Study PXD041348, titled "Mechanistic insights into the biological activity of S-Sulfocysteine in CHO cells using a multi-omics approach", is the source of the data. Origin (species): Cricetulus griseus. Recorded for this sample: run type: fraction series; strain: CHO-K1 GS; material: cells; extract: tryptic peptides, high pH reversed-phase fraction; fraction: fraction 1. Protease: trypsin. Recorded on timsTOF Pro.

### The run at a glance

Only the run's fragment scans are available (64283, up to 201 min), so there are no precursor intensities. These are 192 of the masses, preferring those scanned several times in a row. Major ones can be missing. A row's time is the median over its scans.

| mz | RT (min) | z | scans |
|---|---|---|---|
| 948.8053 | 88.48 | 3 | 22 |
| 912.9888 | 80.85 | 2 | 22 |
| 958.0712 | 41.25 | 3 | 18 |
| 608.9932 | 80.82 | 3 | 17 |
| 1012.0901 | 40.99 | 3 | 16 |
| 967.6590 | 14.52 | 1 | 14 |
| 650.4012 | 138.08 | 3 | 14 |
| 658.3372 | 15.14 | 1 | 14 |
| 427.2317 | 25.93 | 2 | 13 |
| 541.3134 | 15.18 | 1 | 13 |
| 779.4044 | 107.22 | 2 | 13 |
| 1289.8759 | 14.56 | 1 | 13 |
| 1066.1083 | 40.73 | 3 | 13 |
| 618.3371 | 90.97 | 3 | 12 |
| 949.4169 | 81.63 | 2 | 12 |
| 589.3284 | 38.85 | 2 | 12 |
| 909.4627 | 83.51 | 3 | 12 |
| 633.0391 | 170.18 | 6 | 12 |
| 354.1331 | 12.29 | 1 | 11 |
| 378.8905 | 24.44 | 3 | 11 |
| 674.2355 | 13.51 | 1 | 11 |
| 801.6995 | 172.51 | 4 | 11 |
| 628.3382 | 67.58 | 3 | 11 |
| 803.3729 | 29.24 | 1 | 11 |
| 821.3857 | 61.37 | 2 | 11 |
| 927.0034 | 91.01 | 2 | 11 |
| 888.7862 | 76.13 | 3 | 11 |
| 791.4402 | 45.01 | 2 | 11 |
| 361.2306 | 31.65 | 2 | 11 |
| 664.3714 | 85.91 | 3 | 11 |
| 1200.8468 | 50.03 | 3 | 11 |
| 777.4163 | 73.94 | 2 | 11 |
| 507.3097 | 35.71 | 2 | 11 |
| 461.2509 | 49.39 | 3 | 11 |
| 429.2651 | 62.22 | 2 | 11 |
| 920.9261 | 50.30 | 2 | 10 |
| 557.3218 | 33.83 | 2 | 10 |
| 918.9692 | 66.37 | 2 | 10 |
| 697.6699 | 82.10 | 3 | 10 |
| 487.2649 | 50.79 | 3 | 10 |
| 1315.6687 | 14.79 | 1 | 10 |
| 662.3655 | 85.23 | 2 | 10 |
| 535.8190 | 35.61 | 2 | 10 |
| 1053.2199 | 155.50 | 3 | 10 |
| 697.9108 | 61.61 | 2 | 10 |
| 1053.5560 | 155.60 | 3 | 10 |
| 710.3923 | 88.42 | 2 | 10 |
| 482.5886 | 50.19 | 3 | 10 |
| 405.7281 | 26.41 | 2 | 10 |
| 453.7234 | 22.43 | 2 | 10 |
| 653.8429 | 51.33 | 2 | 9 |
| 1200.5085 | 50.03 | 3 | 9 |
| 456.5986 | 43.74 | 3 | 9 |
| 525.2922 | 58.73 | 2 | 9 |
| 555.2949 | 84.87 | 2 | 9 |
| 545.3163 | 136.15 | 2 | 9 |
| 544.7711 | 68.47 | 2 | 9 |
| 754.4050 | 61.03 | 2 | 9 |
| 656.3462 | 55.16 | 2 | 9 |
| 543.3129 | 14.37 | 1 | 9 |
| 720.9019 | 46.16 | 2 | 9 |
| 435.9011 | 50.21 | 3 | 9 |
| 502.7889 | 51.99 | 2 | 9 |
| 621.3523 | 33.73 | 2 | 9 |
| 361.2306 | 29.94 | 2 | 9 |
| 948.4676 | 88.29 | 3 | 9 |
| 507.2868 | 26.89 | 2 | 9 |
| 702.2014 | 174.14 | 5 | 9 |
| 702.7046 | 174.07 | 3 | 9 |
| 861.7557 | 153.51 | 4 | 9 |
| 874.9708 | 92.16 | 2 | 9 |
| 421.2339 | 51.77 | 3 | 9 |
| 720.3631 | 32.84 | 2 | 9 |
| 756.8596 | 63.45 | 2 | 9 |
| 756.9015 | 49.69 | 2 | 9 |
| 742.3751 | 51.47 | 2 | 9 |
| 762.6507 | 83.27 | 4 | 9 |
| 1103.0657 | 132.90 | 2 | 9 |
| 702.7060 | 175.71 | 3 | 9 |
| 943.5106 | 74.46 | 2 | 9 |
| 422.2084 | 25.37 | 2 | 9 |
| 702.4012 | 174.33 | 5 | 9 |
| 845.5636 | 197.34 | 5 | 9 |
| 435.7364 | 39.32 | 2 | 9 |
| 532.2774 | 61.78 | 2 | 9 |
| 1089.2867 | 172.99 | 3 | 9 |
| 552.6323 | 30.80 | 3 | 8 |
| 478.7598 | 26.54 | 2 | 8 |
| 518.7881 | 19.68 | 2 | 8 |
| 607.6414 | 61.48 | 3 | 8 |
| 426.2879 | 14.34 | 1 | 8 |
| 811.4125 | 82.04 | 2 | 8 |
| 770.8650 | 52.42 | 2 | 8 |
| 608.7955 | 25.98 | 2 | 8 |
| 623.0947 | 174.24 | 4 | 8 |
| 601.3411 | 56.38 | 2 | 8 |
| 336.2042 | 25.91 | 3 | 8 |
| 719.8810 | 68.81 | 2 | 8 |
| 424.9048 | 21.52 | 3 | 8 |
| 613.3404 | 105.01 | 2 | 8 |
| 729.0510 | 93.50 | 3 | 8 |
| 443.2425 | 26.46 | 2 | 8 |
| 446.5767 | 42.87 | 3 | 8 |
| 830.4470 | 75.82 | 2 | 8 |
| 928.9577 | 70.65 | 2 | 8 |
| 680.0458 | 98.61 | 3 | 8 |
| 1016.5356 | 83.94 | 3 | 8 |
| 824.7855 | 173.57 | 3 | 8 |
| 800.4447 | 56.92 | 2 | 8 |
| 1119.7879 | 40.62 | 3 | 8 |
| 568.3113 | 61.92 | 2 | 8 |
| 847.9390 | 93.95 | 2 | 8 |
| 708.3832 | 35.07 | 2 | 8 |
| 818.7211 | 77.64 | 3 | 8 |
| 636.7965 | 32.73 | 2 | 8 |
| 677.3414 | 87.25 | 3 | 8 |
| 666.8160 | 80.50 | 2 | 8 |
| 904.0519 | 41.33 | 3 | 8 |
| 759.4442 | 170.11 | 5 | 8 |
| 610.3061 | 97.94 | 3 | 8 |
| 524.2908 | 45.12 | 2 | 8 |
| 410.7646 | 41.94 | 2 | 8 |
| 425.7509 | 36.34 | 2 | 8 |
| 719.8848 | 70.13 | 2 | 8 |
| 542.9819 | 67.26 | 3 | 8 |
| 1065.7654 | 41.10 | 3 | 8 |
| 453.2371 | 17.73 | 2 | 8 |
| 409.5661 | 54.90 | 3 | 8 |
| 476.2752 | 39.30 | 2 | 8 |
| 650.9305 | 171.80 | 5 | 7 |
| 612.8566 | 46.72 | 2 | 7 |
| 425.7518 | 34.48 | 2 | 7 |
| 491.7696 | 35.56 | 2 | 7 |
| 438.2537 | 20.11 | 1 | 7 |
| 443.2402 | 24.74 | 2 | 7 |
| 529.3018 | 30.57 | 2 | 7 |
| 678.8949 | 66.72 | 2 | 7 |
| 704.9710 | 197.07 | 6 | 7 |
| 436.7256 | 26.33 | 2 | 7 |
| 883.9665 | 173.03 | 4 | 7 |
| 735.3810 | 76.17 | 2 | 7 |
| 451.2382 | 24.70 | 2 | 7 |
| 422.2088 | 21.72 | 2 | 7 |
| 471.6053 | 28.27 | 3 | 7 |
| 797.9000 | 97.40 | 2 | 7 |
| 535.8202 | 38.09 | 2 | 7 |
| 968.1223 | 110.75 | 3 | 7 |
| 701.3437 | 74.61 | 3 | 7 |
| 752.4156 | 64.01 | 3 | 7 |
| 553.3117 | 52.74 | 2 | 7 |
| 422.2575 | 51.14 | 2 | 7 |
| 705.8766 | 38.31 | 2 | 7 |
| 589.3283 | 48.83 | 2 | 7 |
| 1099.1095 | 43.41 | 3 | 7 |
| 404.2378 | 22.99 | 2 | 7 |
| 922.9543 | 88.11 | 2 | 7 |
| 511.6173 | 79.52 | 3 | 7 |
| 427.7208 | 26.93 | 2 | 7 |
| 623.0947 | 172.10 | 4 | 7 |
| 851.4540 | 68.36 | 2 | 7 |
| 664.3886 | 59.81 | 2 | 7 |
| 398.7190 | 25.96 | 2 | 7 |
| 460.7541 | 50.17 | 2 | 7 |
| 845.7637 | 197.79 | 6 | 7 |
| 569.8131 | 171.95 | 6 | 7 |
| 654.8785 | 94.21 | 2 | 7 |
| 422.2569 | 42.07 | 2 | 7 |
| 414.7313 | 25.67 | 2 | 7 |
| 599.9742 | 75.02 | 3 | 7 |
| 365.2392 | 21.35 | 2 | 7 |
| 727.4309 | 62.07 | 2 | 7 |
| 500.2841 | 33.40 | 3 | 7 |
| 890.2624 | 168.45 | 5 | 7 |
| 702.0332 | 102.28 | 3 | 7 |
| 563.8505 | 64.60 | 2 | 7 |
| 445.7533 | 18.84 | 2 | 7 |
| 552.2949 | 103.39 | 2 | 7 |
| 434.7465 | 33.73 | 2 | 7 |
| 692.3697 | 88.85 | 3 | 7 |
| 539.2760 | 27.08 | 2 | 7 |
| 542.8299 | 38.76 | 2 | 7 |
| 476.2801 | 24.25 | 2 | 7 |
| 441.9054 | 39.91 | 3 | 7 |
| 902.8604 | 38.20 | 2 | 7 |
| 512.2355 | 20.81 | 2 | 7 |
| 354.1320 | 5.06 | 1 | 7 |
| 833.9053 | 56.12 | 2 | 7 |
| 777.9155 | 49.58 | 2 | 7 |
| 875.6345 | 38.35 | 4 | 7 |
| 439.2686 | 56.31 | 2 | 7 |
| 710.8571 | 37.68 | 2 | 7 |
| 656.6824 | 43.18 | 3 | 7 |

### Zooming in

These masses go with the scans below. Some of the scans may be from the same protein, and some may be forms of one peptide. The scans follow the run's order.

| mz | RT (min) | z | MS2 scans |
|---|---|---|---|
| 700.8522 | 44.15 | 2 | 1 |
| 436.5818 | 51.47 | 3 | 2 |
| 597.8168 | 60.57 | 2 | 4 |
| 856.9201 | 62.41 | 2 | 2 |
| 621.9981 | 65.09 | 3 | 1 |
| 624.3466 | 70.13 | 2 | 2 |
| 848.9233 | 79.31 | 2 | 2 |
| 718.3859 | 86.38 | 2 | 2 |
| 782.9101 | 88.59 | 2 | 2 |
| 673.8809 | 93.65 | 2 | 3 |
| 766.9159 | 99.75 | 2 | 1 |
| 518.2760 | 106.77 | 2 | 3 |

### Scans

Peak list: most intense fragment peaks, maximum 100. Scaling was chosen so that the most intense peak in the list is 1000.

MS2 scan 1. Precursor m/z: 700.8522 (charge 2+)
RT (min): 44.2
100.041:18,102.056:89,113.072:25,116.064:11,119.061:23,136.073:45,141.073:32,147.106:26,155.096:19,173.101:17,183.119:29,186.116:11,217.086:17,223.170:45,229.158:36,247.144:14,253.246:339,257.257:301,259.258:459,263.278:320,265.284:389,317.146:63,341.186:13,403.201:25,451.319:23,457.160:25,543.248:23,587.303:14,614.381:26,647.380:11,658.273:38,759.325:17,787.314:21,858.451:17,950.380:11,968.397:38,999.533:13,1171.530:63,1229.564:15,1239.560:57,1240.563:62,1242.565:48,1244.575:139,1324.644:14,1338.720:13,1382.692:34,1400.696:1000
Peak identities: {"451.319": "y_1 +K[TMTpro]", "614.381": "y_2 +Y", "858.451": "y_4 +DE", "100.041": "b_1 +[Acetyl]-G", "543.248": "b_5", "658.273": "b_6 +D", "787.314": "b_7 +E", "950.380": "b_8 +Y", "759.325": "a_7", "1400.696": "p", "102.056": "immonium E", "136.073": "immonium Y"}
Proposed peptide: [Acetyl]-GEASRDEYK[TMTpro]
P(correct): 90%

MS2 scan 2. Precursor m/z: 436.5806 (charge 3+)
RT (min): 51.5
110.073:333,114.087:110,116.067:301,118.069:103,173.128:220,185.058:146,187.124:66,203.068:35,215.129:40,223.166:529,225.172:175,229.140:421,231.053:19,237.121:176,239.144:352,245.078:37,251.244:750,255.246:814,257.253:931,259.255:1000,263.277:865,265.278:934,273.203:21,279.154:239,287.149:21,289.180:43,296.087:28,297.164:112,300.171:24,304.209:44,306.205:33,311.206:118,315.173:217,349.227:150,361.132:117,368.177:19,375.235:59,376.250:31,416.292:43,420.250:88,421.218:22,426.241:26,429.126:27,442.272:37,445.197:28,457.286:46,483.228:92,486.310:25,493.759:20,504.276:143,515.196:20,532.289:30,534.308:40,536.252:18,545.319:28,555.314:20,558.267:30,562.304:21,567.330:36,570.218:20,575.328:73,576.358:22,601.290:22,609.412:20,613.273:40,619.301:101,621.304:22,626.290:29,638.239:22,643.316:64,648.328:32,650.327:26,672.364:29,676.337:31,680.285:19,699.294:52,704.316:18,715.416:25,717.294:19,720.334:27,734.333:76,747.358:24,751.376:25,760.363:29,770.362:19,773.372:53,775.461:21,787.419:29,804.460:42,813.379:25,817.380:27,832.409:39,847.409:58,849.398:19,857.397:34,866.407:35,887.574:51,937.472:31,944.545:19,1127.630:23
Peak identities: {"375.235": "y_3 +SIR", "504.276": "y_4 +E", "619.301": "y_5 +D", "734.333": "y_6 +D", "847.409": "y_7 +L", "804.460": "b_4", "601.290": "y_5-18", "717.294": "y_6-17", "787.419": "b_4-17"}
Proposed peptide: [TMTpro]-RLDDESIR
P(correct): 90%

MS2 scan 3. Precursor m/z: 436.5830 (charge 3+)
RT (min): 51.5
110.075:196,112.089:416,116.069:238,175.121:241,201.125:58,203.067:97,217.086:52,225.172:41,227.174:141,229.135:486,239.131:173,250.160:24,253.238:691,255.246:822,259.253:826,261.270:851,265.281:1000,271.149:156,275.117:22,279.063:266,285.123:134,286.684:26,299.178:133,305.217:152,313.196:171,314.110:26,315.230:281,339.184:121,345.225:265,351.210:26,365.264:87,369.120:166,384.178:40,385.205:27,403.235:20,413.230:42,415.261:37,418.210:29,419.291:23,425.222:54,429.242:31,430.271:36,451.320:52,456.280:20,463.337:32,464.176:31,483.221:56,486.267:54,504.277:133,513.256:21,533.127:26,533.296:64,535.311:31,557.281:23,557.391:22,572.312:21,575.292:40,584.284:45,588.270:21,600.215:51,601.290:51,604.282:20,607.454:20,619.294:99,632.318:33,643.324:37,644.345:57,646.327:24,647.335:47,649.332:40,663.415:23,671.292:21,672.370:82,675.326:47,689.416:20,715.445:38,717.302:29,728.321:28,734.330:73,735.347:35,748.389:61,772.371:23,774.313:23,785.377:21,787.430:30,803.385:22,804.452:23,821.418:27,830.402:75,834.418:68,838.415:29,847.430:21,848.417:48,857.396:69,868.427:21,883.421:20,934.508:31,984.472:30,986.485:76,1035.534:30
Same precursor as scan 2 and at about the same time. Shared peaks include that scan's b_4, y_4, y_5 and y_6.
Peak identities: {"175.121": "y_1 +R", "504.277": "y_4 +ESI", "619.294": "y_5 +D", "734.330": "y_6 +D", "847.430": "y_7 +L", "689.416": "b_3 +[TMTpro]-RLD", "804.452": "b_4 +D", "486.267": "y_4-18", "601.290": "y_5-18", "717.302": "y_6-17", "830.402": "y_7-17", "787.430": "b_4-17"}
Proposed peptide: [TMTpro]-RLDDESIR
P(correct): 90%

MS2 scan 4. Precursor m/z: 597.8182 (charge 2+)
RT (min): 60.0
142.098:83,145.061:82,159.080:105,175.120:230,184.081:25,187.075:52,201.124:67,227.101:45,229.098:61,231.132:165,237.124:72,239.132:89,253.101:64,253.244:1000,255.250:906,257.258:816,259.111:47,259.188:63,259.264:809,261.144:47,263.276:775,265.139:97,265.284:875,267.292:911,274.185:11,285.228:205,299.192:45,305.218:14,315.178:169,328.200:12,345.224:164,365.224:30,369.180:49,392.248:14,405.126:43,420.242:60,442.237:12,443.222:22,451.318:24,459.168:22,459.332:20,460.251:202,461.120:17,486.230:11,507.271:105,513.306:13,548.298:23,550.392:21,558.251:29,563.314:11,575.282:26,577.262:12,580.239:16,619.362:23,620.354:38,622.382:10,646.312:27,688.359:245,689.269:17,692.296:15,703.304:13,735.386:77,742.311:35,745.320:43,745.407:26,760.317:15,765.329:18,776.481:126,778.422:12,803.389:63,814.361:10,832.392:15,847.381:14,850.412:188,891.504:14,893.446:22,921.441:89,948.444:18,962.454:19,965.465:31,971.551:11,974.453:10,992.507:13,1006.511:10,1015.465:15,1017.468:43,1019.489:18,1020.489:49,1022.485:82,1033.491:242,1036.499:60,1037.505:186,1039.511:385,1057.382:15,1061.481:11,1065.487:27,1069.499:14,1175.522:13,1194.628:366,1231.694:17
Peak identities: {"175.120": "y_1 +R", "274.185": "y_2 +V", "345.224": "y_3 +A", "460.251": "y_4 +D", "575.282": "y_5 +D", "688.359": "y_6 +I", "803.389": "y_7 +D", "392.248": "b_1 +[TMTpro]-S", "507.271": "b_2 +D", "620.354": "b_3 +I", "735.386": "b_4 +D", "850.412": "b_5 +D", "921.441": "b_6 +A", "328.200": "y_3-17", "442.237": "y_4-18", "443.222": "y_4-17", "558.251": "y_5-17", "832.392": "b_5-18", "1194.628": "p"}
Proposed peptide: [TMTpro]-SDIDDAVR
P(correct): 90%

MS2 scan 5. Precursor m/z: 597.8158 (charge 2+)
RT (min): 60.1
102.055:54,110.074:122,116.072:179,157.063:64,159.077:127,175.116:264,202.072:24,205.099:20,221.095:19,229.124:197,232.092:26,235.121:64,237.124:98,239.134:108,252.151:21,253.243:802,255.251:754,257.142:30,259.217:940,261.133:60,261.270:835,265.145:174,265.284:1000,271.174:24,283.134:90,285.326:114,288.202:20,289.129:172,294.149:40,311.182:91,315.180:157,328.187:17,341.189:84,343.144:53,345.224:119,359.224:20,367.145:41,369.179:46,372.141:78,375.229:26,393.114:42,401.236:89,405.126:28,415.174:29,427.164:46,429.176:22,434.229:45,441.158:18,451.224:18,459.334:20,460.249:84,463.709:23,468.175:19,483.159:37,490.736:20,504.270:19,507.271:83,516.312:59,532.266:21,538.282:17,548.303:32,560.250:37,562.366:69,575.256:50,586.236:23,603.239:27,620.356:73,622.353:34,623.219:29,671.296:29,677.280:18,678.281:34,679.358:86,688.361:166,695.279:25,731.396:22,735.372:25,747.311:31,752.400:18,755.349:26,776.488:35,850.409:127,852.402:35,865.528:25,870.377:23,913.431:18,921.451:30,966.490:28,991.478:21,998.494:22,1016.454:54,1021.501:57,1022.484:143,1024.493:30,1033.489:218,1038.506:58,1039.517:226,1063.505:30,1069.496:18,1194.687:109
The same precursor as scan 4 and at about the same time. Recurring here: that scan's b_2, b_3, b_5, b_6, y_1, y_3, y_4 and y_6.
Peak identities: {"175.116": "y_1 +R", "345.224": "y_3 +AV", "460.249": "y_4 +D", "688.361": "y_6 +ID", "507.271": "b_2 +[TMTpro]-SD", "620.356": "b_3 +I", "850.409": "b_5 +DD", "921.451": "b_6 +A"}
Proposed peptide: [TMTpro]-SDIDDAVR
P(correct): 75%

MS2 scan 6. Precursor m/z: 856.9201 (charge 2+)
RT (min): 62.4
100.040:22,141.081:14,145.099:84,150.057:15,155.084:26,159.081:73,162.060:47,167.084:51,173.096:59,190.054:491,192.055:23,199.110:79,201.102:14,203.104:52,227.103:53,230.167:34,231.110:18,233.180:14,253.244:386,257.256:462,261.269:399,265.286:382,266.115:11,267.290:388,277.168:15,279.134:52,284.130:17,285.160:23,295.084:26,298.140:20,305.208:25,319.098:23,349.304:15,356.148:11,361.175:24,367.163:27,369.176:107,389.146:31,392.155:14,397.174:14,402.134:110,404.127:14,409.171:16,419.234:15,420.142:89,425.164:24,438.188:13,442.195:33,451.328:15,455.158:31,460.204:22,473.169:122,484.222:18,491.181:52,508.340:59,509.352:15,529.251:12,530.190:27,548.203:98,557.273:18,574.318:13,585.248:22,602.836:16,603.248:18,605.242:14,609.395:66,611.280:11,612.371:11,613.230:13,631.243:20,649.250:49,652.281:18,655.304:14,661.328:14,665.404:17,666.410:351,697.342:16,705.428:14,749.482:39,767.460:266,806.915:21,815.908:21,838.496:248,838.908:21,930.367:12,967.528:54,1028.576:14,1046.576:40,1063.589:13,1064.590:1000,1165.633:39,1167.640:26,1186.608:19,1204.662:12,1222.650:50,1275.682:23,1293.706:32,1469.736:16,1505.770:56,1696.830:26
Peak identities: {"451.328": "y_1 +K[TMTpro]", "508.340": "y_2 +G", "609.395": "y_3 +T", "666.410": "y_4 +G", "767.460": "y_5 +T", "838.496": "y_6 +A", "967.528": "y_7 +E", "1064.590": "y_8 +P", "1165.633": "y_9 +T", "1222.650": "y_10 +G", "1293.706": "y_11 +A", "190.054": "b_1 +[Acetyl]-M[Oxidation]", "319.098": "b_2 +E", "420.142": "b_3 +T", "491.181": "b_4 +A", "548.203": "b_5 +G", "649.250": "b_6 +T", "1046.576": "y_8-18", "574.318": "y_9-18(2+)", "1204.662": "y_10-18", "602.836": "y_10-18(2+)", "1275.682": "y_11-18", "1505.770": "y_13-18", "356.148": "b_3-64", "402.134": "b_3-18", "473.169": "b_4-18", "530.190": "b_5-18", "585.248": "b_6-64", "631.243": "b_6-18", "162.060": "a_1", "392.155": "a_3", "199.110": "internal TP", "227.103": "internal PE", "298.140": "internal PEA"}
Proposed peptide: [Acetyl]-M[Oxidation]ETAGTPEATGTGK[TMTpro]
P(correct): 99%

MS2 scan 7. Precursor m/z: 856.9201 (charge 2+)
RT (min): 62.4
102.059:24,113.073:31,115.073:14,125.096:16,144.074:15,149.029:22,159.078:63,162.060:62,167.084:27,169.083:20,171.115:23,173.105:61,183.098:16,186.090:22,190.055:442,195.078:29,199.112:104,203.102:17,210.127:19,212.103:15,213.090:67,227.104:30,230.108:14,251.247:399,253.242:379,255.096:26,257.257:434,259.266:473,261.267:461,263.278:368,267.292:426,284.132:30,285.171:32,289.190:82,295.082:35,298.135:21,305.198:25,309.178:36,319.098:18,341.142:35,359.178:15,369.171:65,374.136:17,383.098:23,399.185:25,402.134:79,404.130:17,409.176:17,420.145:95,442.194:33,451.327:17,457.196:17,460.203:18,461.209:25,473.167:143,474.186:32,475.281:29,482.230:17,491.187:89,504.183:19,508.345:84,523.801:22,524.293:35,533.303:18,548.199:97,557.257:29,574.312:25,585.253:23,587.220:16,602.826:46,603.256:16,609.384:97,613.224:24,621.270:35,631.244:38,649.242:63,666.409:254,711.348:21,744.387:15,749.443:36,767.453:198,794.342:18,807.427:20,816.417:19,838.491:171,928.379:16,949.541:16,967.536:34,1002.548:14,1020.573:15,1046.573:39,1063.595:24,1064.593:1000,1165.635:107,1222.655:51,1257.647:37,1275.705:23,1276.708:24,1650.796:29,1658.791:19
Same precursor as scan 6 and at about the same time. The peaks in common include that scan's y_3, y_4, y_5, y_6, y_7, y_8, y_9 and y_10.
Peak identities: {"451.327": "y_1 +K[TMTpro]", "508.345": "y_2 +G", "609.384": "y_3 +T", "666.409": "y_4 +G", "767.453": "y_5 +T", "838.491": "y_6 +A", "967.536": "y_7 +E", "1064.593": "y_8 +P", "1165.635": "y_9 +T", "1222.655": "y_10 +G", "190.055": "b_1 +[Acetyl]-M[Oxidation]", "319.098": "b_2 +E", "420.145": "b_3 +T", "491.187": "b_4 +A", "548.199": "b_5 +G", "649.242": "b_6 +T", "749.443": "y_5-18", "949.541": "y_7-18", "1046.573": "y_8-18", "523.801": "y_8-18(2+)", "524.293": "y_8-17(2+)", "574.312": "y_9-18(2+)", "602.826": "y_10-18(2+)", "1275.705": "y_11-18", "255.096": "b_2-64", "402.134": "b_3-18", "473.167": "b_4-18", "585.253": "b_6-64", "631.244": "b_6-18", "928.379": "b_9-18", "162.060": "a_1", "159.078": "internal GT", "227.104": "internal PE", "399.185": "internal TPEA", "557.257": "internal PEATGT", "1276.708": "y_11-18+i"}
Proposed peptide: [Acetyl]-M[Oxidation]ETAGTPEATGTGK[TMTpro]
P(correct): 99%

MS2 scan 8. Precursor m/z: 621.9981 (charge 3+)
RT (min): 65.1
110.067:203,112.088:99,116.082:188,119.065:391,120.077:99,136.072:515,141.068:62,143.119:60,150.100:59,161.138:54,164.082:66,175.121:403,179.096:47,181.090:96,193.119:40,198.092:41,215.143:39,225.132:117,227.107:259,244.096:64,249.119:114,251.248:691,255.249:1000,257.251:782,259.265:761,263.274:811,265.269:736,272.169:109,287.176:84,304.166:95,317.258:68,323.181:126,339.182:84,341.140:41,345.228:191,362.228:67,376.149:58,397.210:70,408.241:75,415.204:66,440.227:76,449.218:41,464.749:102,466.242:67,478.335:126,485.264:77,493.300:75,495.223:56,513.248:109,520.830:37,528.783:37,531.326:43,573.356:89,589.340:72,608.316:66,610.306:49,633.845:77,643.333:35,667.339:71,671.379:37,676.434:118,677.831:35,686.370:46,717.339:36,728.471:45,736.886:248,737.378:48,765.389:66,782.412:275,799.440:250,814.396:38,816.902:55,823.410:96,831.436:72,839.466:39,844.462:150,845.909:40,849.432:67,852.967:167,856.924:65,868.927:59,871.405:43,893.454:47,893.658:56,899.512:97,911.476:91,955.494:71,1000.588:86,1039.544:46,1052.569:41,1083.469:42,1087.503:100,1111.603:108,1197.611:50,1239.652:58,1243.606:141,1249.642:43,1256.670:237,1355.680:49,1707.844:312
Peak identities: {"175.121": "y_1 +R", "304.166": "y_2 +E", "573.356": "y_4 +RL", "287.176": "y_4(2+)", "799.440": "y_6 +PE", "464.749": "y_7(2+) +E", "1256.670": "y_10 +QSL", "736.886": "y_12(2+) +TD", "493.300": "b_2 +[TMTpro]-ST", "608.316": "b_3 +D", "823.410": "b_5 +QS", "782.412": "y_6-17", "911.476": "y_7-17", "1111.603": "y_9-17", "1239.652": "y_10-17", "677.831": "y_11-17(2+)", "112.088": "immonium R-17"}
Proposed peptide: [TMTpro]-STDQSLEPERLER
P(correct): 90%

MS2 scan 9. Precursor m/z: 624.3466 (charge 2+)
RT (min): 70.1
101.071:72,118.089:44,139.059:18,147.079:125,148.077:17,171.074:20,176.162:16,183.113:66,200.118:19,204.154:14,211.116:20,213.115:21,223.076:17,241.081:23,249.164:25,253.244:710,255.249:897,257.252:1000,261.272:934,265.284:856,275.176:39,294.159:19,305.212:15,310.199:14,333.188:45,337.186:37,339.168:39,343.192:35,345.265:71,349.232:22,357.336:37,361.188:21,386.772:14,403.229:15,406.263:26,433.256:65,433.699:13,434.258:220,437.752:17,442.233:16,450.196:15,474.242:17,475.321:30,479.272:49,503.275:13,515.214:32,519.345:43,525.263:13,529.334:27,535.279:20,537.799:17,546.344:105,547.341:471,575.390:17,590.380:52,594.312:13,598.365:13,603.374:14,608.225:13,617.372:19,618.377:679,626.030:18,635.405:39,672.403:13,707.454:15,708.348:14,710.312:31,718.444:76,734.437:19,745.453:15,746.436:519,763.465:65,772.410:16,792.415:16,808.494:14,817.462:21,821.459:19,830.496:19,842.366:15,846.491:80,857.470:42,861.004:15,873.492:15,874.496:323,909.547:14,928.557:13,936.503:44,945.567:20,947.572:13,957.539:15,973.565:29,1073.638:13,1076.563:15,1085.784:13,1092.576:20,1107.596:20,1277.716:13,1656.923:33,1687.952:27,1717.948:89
Peak identities: {"147.079": "y_1 +Q", "434.258": "b_1 +[TMTpro]-E", "547.341": "b_2 +L", "618.377": "b_3 +A", "746.436": "b_4 +Q", "874.496": "b_5 +Q", "973.565": "b_6 +V", "529.334": "b_2-18", "857.470": "b_5-17", "406.263": "a_1", "519.345": "a_2", "590.380": "a_3", "718.444": "a_4", "945.567": "a_6", "101.071": "immonium Q", "305.212": "cleaved tag"}
Proposed peptide: [TMTpro]-ELAQQVQQ
P(correct): 99%

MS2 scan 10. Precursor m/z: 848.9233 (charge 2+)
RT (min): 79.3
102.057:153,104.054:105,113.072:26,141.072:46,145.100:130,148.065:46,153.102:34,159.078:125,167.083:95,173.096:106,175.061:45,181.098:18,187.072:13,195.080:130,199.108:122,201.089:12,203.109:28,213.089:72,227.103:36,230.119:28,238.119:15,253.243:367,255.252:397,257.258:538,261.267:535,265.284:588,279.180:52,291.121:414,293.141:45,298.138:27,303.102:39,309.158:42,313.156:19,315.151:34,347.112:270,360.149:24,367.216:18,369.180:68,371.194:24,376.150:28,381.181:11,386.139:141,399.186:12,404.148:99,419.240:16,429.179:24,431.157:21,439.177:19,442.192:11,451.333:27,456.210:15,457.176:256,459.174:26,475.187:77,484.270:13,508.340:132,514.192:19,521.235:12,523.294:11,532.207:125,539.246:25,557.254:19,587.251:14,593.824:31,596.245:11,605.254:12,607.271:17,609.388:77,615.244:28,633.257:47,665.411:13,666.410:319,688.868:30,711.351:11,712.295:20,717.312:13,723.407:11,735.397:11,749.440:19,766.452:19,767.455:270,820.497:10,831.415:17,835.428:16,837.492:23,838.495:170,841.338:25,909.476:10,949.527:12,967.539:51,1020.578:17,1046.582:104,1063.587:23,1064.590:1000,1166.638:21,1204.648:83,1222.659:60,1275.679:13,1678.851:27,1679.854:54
Relative to scan 6, this peptide measures about 15.99 Da lighter. Recurring here: that scan's y_2, y_3, y_4, y_5, y_6, y_7, y_8 and y_10. Moved by the same mass: that scan's b_2 to 303.102, b_3 to 404.148, b_4 to 475.187, b_5 to 532.207, b_6 to 633.257.
Peak identities: {"508.340": "y_2 +GK[TMTpro]", "609.388": "y_3 +T", "666.410": "y_4 +G", "767.455": "y_5 +T", "838.495": "y_6 +A", "967.539": "y_7 +E", "484.270": "y_7(2+)", "1064.590": "y_8 +P", "1222.659": "y_10 +GT", "303.102": "b_2 +[Acetyl]-ME", "404.148": "b_3 +T", "475.187": "b_4 +A", "532.207": "b_5 +G", "633.257": "b_6 +T", "749.440": "y_5-18", "949.527": "y_7-18", "1046.582": "y_8-18", "1204.648": "y_10-18", "1275.679": "y_11-18", "688.868": "y_12-18(2+)", "386.139": "b_3-18", "457.176": "b_4-18", "514.192": "b_5-18", "615.244": "b_6-18", "712.295": "b_7-18", "841.338": "b_8-18", "376.150": "a_3", "298.138": "internal PEA", "399.186": "internal TPEA", "456.210": "internal PEATG", "557.254": "internal PEATGT", "104.054": "immonium M"}
Proposed peptide: [Acetyl]-METAGTPEATGTGK[TMTpro]
P(correct): 99%

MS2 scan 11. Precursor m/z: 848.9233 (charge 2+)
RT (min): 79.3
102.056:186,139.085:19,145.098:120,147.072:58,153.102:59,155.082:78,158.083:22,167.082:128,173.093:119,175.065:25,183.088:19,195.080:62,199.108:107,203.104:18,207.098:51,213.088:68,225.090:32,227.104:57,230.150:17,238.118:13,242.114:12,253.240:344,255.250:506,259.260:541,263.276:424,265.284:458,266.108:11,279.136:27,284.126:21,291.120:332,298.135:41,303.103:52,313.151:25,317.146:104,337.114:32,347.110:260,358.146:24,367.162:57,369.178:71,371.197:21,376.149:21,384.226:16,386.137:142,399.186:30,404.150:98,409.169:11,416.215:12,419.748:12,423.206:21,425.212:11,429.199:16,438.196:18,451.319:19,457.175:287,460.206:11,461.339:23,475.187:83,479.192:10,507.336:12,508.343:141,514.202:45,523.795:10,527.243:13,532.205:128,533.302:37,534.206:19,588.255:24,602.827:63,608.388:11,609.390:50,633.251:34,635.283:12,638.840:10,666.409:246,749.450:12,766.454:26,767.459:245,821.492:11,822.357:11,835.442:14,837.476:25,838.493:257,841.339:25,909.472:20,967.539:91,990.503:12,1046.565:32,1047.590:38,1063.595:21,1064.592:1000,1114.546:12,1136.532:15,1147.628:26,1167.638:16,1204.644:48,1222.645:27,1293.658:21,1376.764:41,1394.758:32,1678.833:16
Same precursor as scan 10 and at about the same time. Shared peaks include scan 10's y_2, y_3, y_4, y_5, y_6, y_7, y_8 and y_10.
Peak identities: {"451.319": "y_1 +K[TMTpro]", "508.343": "y_2 +G", "609.390": "y_3 +T", "666.409": "y_4 +G", "767.459": "y_5 +T", "838.493": "y_6 +A", "967.539": "y_7 +E", "1064.592": "y_8 +P", "1222.645": "y_10 +GT", "1394.758": "y_12 +TA", "303.103": "b_2 +[Acetyl]-ME", "404.150": "b_3 +T", "475.187": "b_4 +A", "532.205": "b_5 +G", "633.251": "b_6 +T", "749.450": "y_5-18", "1046.565": "y_8-18", "523.795": "y_8-18(2+)", "1147.628": "y_9-18", "1204.644": "y_10-18", "602.827": "y_10-18(2+)", "638.840": "y_11-17(2+)", "386.137": "b_3-18", "457.175": "b_4-18", "514.202": "b_5-18", "841.339": "b_8-18", "376.149": "a_3", "317.146": "internal TGTG", "399.186": "internal TPEA", "102.056": "immonium E"}
Proposed peptide: [Acetyl]-METAGTPEATGTGK[TMTpro]
P(correct): 99%

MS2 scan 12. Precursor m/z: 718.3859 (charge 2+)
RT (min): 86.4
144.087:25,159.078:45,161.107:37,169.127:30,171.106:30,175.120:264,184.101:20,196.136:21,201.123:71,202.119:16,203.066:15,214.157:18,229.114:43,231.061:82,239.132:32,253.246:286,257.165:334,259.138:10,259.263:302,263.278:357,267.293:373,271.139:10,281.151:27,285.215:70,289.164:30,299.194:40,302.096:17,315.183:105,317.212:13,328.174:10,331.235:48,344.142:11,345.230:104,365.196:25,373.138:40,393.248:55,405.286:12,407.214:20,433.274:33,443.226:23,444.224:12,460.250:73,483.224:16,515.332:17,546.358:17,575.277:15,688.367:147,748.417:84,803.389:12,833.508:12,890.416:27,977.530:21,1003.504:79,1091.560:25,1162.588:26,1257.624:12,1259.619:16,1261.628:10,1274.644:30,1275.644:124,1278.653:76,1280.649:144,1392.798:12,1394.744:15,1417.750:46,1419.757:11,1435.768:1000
Compared with scan 4, this peptide measures about 241.14 Da heavier. Shared peaks include scan 4's y_1, y_3, y_4, y_5, y_6 and y_7. Moved by the same mass: that scan's b_2 to 748.417 (b_4 here), b_5 to 1091.560 (b_7 here), b_6 to 1162.588 (b_8 here).
Peak identities: {"175.120": "y_1 +R", "345.230": "y_3 +AV", "460.250": "y_4 +D", "575.277": "y_5 +D", "688.367": "y_6 +I", "803.389": "y_7 +D", "890.416": "y_8 +S", "1003.504": "y_9 +I", "433.274": "b_1 +[TMTpro]-Q", "546.358": "b_2 +I", "748.417": "b_4 +SD", "1091.560": "b_7 +IDD", "1162.588": "b_8 +A", "257.165": "y_2-17", "443.226": "y_4-17", "405.286": "a_1", "1435.768": "p", "302.096": "internal DDA"}
Proposed peptide: [TMTpro]-QISDIDDAVR
P(correct): 99%

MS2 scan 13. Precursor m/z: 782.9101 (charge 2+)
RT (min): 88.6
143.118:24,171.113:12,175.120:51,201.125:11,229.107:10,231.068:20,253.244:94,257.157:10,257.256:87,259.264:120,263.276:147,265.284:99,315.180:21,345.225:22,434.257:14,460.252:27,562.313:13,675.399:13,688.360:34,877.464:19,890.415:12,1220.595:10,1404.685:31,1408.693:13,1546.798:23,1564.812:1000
Compared with scan 12, this peptide measures about 129.05 Da heavier. Shared peaks include that scan's y_1, y_3, y_4, y_6 and y_8. Shifted by that mass: that scan's b_1 to 562.313 (b_2 here), b_2 to 675.399 (b_3 here), b_4 to 877.464 (b_5 here), b_7 to 1220.595 (b_8 here).
Peak identities: {"175.120": "y_1 +R", "345.225": "y_3 +AV", "460.252": "y_4 +D", "688.360": "y_6 +ID", "890.415": "y_8 +SD", "434.257": "b_1 +[TMTpro]-E", "562.313": "b_2 +Q", "675.399": "b_3 +I", "877.464": "b_5 +SD", "1220.595": "b_8 +IDD", "257.157": "y_2-17", "1564.812": "p"}
Proposed peptide: [TMTpro]-EQISDIDDAVR
P(correct): 90%

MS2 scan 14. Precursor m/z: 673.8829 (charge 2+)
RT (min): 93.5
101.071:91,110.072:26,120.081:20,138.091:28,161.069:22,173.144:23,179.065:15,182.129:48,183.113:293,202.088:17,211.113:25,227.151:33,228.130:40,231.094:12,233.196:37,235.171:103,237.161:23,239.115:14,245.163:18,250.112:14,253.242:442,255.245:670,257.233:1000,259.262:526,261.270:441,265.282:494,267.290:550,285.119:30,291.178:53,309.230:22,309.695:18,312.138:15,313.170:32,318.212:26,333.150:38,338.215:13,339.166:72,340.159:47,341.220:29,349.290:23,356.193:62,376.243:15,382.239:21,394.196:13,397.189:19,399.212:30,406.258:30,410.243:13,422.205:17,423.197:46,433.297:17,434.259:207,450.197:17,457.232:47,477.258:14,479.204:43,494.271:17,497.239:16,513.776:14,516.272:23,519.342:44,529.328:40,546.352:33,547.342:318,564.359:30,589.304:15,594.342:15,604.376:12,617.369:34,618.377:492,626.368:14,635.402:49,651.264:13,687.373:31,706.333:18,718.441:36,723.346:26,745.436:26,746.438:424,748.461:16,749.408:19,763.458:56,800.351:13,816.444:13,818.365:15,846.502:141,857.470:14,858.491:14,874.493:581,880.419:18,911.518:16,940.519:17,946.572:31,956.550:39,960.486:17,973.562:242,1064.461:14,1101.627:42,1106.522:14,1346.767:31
Against scan 9, this peptide measures about 99.07 Da heavier. Shared peaks include scan 9's b_1, b_2, b_3, b_4, b_5 and b_6.
Peak identities: {"434.259": "b_1 +[TMTpro]-E", "547.342": "b_2 +L", "618.377": "b_3 +A", "746.438": "b_4 +Q", "874.493": "b_5 +Q", "973.562": "b_6 +V", "1101.627": "b_7 +Q", "356.193": "y_3-18", "529.328": "b_2-18", "857.470": "b_5-17", "956.550": "b_6-17", "406.258": "a_1", "519.342": "a_2", "718.441": "a_4", "846.502": "a_5", "1346.767": "p", "101.071": "immonium Q"}
Proposed peptide: [TMTpro]-ELAQQVQQV
P(correct): 98%

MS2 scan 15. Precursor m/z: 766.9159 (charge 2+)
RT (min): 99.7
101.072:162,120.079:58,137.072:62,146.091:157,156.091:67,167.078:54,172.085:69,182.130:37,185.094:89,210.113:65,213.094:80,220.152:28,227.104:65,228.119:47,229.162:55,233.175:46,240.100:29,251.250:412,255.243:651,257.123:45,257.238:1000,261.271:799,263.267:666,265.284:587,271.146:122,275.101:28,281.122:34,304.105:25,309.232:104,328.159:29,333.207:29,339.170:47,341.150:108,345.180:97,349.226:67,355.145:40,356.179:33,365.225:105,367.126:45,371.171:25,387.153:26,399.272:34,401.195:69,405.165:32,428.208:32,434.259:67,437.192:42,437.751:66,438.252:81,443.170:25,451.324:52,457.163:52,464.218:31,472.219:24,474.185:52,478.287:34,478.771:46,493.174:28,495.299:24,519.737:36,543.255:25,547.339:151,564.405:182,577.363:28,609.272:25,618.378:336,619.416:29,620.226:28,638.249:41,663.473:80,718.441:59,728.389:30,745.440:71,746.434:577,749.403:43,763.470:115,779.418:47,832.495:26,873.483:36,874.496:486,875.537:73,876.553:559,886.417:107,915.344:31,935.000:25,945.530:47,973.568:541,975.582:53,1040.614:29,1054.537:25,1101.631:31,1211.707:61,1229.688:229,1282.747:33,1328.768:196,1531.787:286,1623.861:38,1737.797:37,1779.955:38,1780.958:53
Against scan 14, the neutral mass is about 186.07 Da heavier. Recurring here: scan 14's b_1, b_2, b_3, b_4, b_5, b_6 and b_7.
Peak identities: {"434.259": "b_1 +[TMTpro]-E", "547.339": "b_2 +L", "618.378": "b_3 +A", "746.434": "b_4 +Q", "874.496": "b_5 +Q", "973.568": "b_6 +V", "1101.631": "b_7 +Q", "1229.688": "b_8 +Q", "1328.768": "b_9 +V", "718.441": "a_4", "101.072": "immonium Q"}
Proposed peptide: [TMTpro]-ELAQQVQQVAD
P(correct): 99%

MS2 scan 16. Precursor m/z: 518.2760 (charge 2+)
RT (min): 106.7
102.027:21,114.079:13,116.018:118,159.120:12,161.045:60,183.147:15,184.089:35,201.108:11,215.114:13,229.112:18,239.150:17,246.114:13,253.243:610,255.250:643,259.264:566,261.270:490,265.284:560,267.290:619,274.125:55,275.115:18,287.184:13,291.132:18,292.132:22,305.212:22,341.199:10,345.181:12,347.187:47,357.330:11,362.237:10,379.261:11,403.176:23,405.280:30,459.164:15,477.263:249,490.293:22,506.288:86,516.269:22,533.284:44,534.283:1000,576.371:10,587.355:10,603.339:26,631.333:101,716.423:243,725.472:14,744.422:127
Peak identities: {"292.132": "y_2 +C[Carbamidomethyl]L", "362.237": "b_1 +[TMTpro]-G", "477.263": "b_2 +D", "534.283": "b_3 +G", "631.333": "b_4 +P", "744.422": "b_5 +I", "516.269": "b_3-18", "506.288": "a_3", "603.339": "a_4", "716.423": "a_5", "305.212": "cleaved tag"}
Proposed peptide: [TMTpro]-GDGPIC[Carbamidomethyl]L
P(correct): 90%

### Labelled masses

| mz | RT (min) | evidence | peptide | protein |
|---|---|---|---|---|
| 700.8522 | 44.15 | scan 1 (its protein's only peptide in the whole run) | [Acetyl]-GEASRDEYK[TMTpro] | Mif4gd (rests on one peptide) |
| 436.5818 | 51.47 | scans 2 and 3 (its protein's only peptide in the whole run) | [TMTpro]-RLDDESIR | Upf3b (rests on one peptide) |
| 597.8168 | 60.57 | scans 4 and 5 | [TMTpro]-SDIDDAVR | Sub1 |
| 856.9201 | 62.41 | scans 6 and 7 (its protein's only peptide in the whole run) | [Acetyl]-M[Oxidation]ETAGTPEATGTGK[TMTpro] | Pym1 (rests on one peptide) |
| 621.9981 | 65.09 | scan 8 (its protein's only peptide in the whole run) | [TMTpro]-STDQSLEPERLER | Structural maintenance of chromosomes protein 6 (A0A8C2N4V6) (rests on one peptide) |
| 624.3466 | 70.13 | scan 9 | [TMTpro]-ELAQQVQQ | Ddx17 |
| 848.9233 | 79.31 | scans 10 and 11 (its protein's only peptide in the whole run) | [Acetyl]-METAGTPEATGTGK[TMTpro] | Pym1 (rests on one peptide) |
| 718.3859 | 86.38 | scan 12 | [TMTpro]-QISDIDDAVR | Sub1 |
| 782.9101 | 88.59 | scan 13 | [TMTpro]-EQISDIDDAVR | Sub1 |
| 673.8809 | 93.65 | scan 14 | [TMTpro]-ELAQQVQQV | Ddx17 |
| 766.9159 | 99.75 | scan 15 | [TMTpro]-ELAQQVQQVAD | Ddx17 |
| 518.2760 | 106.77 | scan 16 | [TMTpro]-GDGPIC[Carbamidomethyl]L | Ddx17 |

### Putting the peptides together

- Scans 4, 12 and 13: 3 peptides of Activated RNA polymerase II transcriptional coactivator p15 (Sub1, A0A8C2LFM7). These scans cover residues 115-125 of its 127 residues. Scan 5 may belong here too.
- Scans 9, 14, 15 and 16: 4 peptides of RNA helicase (Ddx17, G3IJD1). These scans cover residues 163-169 and 176-186 of its 652 residues.